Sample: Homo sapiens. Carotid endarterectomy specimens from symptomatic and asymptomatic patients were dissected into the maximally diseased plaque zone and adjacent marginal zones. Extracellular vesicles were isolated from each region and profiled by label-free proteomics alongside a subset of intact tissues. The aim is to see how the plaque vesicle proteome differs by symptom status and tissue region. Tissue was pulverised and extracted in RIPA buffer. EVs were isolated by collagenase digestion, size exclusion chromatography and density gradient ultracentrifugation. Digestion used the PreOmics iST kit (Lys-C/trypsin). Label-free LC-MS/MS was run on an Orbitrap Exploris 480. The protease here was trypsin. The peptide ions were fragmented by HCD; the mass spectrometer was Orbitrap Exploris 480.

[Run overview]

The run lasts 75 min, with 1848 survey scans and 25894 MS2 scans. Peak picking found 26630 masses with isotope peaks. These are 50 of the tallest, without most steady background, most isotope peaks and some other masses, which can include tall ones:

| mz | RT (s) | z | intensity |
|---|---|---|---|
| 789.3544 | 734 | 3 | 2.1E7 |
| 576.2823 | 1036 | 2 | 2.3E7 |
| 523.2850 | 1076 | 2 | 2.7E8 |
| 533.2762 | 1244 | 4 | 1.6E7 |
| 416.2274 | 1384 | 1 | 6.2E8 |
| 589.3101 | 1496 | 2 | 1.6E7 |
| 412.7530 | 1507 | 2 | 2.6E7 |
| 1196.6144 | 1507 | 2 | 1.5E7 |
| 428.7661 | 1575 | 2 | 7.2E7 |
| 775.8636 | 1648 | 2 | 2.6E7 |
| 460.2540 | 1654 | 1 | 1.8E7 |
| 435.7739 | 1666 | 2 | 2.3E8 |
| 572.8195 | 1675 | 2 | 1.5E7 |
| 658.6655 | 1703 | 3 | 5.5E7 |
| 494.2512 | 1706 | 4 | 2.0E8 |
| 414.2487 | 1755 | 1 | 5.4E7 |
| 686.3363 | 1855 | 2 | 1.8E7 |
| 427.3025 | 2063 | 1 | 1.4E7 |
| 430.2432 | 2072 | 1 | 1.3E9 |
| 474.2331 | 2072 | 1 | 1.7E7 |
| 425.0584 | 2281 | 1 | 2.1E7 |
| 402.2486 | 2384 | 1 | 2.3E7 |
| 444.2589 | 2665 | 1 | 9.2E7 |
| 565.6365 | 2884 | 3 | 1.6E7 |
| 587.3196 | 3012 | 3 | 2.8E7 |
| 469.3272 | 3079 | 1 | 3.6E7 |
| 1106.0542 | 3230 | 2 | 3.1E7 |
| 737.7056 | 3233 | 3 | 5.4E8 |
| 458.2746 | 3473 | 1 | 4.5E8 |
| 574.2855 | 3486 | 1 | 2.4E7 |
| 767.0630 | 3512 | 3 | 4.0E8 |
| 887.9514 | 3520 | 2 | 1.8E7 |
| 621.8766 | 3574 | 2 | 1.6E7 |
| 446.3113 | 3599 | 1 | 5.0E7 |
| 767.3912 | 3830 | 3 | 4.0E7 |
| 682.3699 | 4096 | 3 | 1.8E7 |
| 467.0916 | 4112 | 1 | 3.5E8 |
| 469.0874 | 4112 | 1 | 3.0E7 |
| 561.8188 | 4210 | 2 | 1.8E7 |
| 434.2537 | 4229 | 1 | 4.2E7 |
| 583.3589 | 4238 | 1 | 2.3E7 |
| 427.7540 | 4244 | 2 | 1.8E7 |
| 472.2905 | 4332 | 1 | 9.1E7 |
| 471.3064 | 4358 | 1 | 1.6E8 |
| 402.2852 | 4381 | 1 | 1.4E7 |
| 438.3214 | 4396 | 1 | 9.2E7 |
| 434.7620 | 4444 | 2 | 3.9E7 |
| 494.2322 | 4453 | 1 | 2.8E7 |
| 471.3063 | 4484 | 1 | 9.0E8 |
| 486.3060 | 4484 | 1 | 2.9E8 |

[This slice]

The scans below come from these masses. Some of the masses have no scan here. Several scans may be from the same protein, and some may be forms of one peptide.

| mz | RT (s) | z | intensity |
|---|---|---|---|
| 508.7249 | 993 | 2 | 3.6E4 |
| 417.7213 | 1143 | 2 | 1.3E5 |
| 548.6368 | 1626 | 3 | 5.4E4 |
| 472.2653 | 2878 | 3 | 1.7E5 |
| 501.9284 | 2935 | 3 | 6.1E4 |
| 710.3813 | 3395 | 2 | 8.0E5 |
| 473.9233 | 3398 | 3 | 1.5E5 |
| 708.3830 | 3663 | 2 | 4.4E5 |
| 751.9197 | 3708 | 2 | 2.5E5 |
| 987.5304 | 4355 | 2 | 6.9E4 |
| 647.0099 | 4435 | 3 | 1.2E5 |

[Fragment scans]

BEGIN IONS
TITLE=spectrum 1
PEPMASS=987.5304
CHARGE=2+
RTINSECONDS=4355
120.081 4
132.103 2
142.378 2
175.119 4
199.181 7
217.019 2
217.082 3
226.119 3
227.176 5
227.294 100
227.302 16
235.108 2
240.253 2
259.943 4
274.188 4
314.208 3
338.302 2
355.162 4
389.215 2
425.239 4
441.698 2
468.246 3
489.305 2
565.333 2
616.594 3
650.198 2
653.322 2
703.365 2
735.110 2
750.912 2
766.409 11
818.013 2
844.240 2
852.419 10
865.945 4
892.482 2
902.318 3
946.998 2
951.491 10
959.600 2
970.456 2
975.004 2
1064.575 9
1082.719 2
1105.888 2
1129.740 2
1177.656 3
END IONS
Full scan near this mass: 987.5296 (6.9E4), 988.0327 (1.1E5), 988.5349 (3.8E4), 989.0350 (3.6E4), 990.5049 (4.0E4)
Peak identities:
175.119	y1
199.181	a2
227.176	b2
274.188	y2
314.208	b3
355.162	internal-EPQ
389.215	y3
425.239	b4-18
468.246	internal-PQEL
766.409	y13(2+)
852.419	y7
892.482	b8-18
951.491	y8
1064.575	y9
1177.656	y10
Top candidate: LLSEPQELLVNYVSDVR
Probability: 99%
Not ruled out: none in contention
From: Cell surface glycoprotein MUC18 (MCAM, P43121)

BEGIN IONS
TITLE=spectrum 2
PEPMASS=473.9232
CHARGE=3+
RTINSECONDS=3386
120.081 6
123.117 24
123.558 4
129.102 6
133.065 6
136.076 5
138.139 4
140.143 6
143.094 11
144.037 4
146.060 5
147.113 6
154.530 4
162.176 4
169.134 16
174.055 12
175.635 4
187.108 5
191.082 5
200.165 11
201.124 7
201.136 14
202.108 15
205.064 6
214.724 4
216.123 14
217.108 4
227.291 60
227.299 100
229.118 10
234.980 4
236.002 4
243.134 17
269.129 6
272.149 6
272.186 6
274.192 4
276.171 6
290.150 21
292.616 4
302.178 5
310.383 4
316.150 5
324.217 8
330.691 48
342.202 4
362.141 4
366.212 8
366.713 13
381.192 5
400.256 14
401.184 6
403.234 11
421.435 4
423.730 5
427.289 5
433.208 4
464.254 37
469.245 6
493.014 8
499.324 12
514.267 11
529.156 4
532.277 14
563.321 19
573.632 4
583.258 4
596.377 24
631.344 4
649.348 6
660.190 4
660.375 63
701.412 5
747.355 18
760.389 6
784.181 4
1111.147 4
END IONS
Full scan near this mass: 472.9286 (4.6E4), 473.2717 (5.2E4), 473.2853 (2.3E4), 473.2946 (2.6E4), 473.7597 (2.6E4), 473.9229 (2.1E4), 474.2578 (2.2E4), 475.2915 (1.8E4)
Peak identities:
129.102	y1-18
147.113	y1
290.150	b2
330.691	y6(2+)
342.202	internal-LEV
400.256	y4-64
401.184	internal-PVGM(ox)
403.234	b3
433.208	internal-W(kyn)LE
464.254	y4
499.324	y5-64
514.267	b4-18
532.277	b4
563.321	y5
596.377	y6-64
631.344	b5
660.375	y6
760.389	b6
Top candidate: VW(kyn)LEVEPVGM(ox)LK
Probability: 90%
Not ruled out: none in contention
From: Cell surface glycoprotein MUC18 (MCAM, P43121)

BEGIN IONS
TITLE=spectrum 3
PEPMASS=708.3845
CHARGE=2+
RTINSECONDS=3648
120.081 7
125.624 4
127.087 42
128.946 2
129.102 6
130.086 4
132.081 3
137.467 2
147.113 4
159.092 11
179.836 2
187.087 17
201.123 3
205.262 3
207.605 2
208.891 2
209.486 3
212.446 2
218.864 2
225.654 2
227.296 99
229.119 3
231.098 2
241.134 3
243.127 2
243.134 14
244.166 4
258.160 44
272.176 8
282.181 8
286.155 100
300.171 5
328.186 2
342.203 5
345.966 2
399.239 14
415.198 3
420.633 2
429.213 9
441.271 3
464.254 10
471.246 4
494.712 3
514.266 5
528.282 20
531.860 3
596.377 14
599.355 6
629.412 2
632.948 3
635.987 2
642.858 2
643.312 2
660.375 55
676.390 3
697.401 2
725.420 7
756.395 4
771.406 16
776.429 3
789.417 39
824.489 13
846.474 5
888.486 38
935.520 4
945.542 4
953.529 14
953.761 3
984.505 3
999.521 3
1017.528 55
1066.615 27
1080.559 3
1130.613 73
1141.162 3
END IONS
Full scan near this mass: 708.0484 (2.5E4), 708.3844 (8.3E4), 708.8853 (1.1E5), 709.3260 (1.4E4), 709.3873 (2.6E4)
Compared with scan 2, the neutral mass is about 3.99 Da lighter. Shared peaks include scan 2's y1, y4 and y6. Moved by the same mass: scan 2's b2 to 286.155, b3 to 399.239, b4 to 528.282, b6 to 756.395.
Peak identities:
129.102	y1-18
130.086	y1-17
147.113	y1
159.092	imm(W)
201.123	internal-EV-28
229.119	internal-EV
243.134	internal-LE
258.160	a2
272.176	internal-WL-28
286.155	b2
300.171	internal-WL
342.203	internal-LEV
399.239	b3
429.213	internal-WLE
464.254	y4
471.246	internal-LEVE
514.266	internal-PVGM(ox)L
528.282	b4
596.377	y6-64
660.375	y6
676.390	p-64(2+)
725.420	y7-64
756.395	b6
771.406	y7-18
789.417	y7
824.489	y8-64
888.486	y8
953.529	y9-64
999.521	y9-18
1017.528	y9
1066.615	y10-64
1130.613	y10
Top candidate: VWLEVEPVGM(ox)LK
Probability: 99%
Not ruled out: none in contention
From: Cell surface glycoprotein MUC18 (MCAM, P43121)

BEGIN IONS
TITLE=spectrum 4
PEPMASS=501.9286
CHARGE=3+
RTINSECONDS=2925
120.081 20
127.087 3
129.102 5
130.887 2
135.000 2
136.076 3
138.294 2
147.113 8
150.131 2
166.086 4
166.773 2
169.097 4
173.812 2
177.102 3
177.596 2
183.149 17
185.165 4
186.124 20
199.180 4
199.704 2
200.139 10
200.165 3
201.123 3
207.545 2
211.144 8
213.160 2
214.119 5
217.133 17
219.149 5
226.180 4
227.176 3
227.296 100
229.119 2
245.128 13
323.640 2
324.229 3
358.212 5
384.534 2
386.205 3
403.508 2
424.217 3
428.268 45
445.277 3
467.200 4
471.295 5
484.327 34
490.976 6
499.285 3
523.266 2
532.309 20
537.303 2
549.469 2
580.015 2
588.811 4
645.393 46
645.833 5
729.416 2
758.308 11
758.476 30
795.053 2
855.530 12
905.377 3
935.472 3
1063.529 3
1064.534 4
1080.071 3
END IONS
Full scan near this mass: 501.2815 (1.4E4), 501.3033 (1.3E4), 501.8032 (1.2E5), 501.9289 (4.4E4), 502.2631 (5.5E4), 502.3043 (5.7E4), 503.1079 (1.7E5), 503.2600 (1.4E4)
Peak identities:
120.081	imm(F)
129.102	y1-18
147.113	y1
169.097	y2(2+)
186.124	a2
214.119	b2
424.217	y3
523.266	y8-18(2+)
537.303	y4
588.811	y9(2+)
645.833	y10(2+)
935.472	y7
1063.529	y8
1064.534	y8 13C
Top candidate: NVNIQNFHISW(kyn)K
Probability: 40%
Not ruled out: none in contention
From: Alpha-actinin-1 (ACTN1, P12814), if the peptide is right

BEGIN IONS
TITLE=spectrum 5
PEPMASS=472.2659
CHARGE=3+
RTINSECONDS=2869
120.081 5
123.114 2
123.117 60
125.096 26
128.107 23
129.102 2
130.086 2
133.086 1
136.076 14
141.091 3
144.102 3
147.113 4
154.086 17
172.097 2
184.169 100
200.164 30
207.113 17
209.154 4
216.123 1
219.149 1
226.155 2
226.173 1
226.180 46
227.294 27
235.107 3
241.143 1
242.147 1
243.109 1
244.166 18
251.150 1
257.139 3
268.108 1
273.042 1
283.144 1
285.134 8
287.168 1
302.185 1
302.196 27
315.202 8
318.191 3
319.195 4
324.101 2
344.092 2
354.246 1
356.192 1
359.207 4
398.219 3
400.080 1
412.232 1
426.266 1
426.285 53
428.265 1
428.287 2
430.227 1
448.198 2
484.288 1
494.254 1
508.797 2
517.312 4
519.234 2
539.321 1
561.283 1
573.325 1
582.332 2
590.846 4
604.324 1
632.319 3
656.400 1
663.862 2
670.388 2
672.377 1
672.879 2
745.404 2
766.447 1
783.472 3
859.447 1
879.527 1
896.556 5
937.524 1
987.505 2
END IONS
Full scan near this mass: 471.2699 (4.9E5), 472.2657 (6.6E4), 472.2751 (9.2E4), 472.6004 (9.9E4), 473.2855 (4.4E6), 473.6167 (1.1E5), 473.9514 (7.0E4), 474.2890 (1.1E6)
Peak identities:
120.081	imm(F)
129.102	y1-18
130.086	y1-17
136.076	imm(Y)
147.113	y1
207.113	a2
226.155	y2-18
235.107	b2
244.166	y2
315.202	y3
428.287	y4
430.227	b7(2+)
494.254	b8(2+)
508.797	y9-17(2+)
517.312	y9(2+)
519.234	b4
539.321	y5-17
582.332	y10-17(2+)
590.846	y10(2+)
604.324	a5
632.319	b5
663.862	y11-17(2+)
670.388	y6
672.377	y11(2+)
672.879	y11(2+) 13C
745.404	b6
766.447	y7-17
783.472	y7
859.447	b7
879.527	y8-17
896.556	y8
987.505	b8
Top candidate: AYFHLLNQIAPK
Probability: 99%
Not ruled out: none in contention
From: Plastin-3 (PLS3, P13797) (or a close relative)

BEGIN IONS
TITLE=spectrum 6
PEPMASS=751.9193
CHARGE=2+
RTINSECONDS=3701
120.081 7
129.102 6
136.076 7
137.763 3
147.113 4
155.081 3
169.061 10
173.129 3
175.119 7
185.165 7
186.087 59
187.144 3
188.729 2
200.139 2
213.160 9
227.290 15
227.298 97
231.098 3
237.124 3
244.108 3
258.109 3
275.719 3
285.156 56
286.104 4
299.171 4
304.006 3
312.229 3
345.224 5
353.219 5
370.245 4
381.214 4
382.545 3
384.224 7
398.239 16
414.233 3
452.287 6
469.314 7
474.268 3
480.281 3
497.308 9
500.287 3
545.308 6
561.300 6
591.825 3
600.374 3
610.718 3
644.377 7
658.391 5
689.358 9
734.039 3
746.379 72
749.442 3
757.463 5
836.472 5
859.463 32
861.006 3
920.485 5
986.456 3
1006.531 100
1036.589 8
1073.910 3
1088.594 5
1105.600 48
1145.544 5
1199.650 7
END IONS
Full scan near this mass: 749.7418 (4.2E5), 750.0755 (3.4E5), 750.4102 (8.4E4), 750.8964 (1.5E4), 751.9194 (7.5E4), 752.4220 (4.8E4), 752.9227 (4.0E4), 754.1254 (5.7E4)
Peak identities:
120.081	imm(F)
169.061	b2-17
175.119	y1
185.165	internal-VL-28
186.087	b2
213.160	internal-VL
285.156	b3
299.171	internal-LGQ
312.229	internal-VLV
345.224	y3
370.245	a4
381.214	b4-17
398.239	b4
469.314	a5
474.268	y4
480.281	b5-17
497.308	b5
561.300	y5
644.377	b6
689.358	y6
746.379	y7
757.463	b7
859.463	y8
1006.531	y9
1105.600	y10
Top candidate: GQVLVFLGQSEGLR
Probability: 99%
Not ruled out: none in contention
From: Integrin alpha-IIb (ITGA2B, P08514)

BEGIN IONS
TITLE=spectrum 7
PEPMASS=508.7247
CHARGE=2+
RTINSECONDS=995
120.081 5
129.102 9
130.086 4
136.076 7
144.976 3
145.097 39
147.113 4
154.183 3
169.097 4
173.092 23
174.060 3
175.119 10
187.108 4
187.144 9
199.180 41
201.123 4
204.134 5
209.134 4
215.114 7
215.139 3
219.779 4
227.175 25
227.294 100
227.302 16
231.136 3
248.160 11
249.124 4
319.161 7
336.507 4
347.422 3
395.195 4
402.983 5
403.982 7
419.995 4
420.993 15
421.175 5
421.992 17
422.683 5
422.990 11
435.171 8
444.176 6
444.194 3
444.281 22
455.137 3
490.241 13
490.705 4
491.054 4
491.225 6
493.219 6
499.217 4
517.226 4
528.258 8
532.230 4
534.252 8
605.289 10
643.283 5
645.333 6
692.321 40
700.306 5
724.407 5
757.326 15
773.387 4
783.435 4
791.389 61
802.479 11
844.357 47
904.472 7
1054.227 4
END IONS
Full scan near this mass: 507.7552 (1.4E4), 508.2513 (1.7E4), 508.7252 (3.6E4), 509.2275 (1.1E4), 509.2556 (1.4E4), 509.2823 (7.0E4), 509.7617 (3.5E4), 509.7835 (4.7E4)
Peak identities:
136.076	imm(Y)
145.097	a2
173.092	b2
175.119	y1
422.683	y7(2+)
528.258	y3
643.283	y4
700.306	y5
757.326	y6
844.357	y7
Top candidate: TASGGDYW(kyn)R
Probability: 90%
Not ruled out: none in contention
From: Adipocyte enhancer-binding protein 1 (AEBP1, Q8IUX7)

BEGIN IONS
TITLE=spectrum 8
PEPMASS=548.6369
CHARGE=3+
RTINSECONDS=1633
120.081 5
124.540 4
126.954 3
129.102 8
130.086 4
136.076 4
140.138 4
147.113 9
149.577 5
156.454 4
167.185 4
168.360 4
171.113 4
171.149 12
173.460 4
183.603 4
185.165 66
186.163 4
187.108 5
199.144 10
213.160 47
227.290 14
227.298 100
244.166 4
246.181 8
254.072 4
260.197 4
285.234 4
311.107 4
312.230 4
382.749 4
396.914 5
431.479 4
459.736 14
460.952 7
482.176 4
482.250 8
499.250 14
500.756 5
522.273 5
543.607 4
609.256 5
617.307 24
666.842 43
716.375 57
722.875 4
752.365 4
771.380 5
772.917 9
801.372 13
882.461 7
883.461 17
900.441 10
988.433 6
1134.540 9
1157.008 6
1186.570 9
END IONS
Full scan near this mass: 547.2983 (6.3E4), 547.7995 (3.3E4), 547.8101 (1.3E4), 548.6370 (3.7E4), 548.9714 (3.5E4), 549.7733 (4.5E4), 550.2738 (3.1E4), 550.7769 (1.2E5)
Peak identities:
129.102	y1-18
130.086	y1-17
147.113	y1
171.149	internal-VV-28
185.165	a2
199.144	internal-VV
213.160	b2
246.181	y2
312.230	b3
459.736	y8(2+)
617.307	y11(2+)
666.842	y12(2+)
716.375	y13(2+)
772.917	y14(2+)
1134.540	y10
Top candidate: VLVVVTDGRSQDEVK
Probability: 99%
Not ruled out: none in contention
From: Collagen alpha-1(XII) chain (COL12A1, Q99715)

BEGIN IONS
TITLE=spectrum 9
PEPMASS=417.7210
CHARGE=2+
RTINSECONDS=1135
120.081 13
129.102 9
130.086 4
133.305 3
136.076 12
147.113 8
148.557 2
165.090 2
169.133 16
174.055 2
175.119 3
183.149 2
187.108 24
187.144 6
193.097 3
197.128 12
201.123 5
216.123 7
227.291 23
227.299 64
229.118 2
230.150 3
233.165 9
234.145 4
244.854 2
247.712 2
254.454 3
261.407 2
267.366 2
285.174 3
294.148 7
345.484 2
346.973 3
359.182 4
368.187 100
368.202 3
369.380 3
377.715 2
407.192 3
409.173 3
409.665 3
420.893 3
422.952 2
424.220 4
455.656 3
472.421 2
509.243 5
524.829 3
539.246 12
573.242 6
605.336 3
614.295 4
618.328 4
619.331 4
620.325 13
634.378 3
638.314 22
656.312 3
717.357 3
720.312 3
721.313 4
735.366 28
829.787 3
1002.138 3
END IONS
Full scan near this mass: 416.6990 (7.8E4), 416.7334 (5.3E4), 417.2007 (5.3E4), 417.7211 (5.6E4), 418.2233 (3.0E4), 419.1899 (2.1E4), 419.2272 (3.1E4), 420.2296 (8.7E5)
Peak identities:
129.102	y1-18
130.086	y1-17
147.113	y1
169.133	a2
197.128	b2
234.145	y2
359.182	y6-18(2+)
368.187	y6(2+)
407.192	y3-17
424.220	y3
539.246	y4
638.314	y5
717.357	y6-18
735.366	y6
Top candidate: VPVDW(kyn)SK
Probability: 90%
Not ruled out: none in contention
From: Plastin-3 (PLS3, P13797)

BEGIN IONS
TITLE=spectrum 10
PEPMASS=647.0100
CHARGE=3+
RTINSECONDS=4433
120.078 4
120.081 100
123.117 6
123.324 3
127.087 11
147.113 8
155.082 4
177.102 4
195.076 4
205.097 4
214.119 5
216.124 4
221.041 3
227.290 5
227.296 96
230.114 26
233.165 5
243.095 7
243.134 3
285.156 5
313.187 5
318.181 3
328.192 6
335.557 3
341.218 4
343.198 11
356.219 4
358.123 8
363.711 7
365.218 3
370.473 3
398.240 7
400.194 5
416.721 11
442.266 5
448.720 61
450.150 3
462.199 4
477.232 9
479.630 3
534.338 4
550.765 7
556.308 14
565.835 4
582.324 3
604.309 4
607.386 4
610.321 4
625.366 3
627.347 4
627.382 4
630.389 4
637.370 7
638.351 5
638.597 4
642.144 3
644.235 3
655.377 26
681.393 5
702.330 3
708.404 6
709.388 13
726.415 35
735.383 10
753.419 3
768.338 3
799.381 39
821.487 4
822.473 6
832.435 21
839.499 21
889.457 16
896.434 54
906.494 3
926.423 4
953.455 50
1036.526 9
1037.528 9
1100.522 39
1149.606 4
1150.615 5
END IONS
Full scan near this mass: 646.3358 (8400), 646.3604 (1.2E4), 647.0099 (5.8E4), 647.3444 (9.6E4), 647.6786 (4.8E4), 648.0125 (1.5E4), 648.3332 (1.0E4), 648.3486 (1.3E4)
Peak identities:
120.081	imm(F)
127.087	internal-GP-28
147.113	y1
155.082	internal-GP
177.102	internal-FG-28
205.097	internal-FG
214.119	internal-VN
230.114	b2
285.156	internal-NVA
313.187	internal-VNV
318.181	internal-IFG
341.218	internal-QLV
343.198	b3
365.218	y3
398.240	internal-NVAI
400.194	y6(2+)
416.721	y7-64(2+)
442.266	b4
448.720	y7(2+)
477.232	y8(2+)
550.765	y9(2+)
556.308	b5
627.382	a6
637.370	b6-18
638.351	b6-17
655.377	b6
702.330	y5
708.404	b7-18
709.388	b7-17
726.415	b7
735.383	y6-64
799.381	y6
821.487	b8-18
822.473	b8-17
832.435	y7-64
839.499	b8
889.457	y8-64
896.434	y7
953.455	y8
1036.526	y9-64
1037.528	y9-64 13C
1100.522	y9
1149.606	y10-64
1150.615	y10-64 13C
Top candidate: TQLVNVAIFGPPW(kyn)M(ox)AFK
Probability: 90%
Not ruled out: none in contention
From: Cell surface glycoprotein MUC18 (MCAM, P43121)

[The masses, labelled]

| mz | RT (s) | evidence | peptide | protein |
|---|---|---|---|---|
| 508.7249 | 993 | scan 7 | TASGGDYW(kyn)R | AEBP1 |
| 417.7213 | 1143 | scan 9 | VPVDW(kyn)SK | PLS3 |
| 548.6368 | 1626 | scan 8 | VLVVVTDGRSQDEVK | COL12A1 |
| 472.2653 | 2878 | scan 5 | AYFHLLNQIAPK | PLS3 (or a close relative) |
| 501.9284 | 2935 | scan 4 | NVNIQNFHISW(kyn)K (only a guess) | ACTN1, if the peptide is right |
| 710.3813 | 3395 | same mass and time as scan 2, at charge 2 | VW(kyn)LEVEPVGM(ox)LK | MCAM |
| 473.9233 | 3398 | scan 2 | VW(kyn)LEVEPVGM(ox)LK | MCAM |
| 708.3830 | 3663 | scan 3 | VWLEVEPVGM(ox)LK | MCAM |
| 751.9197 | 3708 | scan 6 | GQVLVFLGQSEGLR | ITGA2B |
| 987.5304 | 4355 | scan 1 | LLSEPQELLVNYVSDVR | MCAM |
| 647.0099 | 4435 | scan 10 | TQLVNVAIFGPPW(kyn)M(ox)AFK | MCAM |

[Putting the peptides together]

- Scans 1, 2, 3 and 10: 3 peptides of Cell surface glycoprotein MUC18 (MCAM, P43121). These scans cover residues 252-263, 331-347 and 420-436 of its 646 residues.
- Scans 5 and 9: 2 peptides of Plastin-3 (PLS3, P13797). These scans cover residues 301-312 and 438-444 of its 630 residues. 1 of the peptides could also come from a close relative.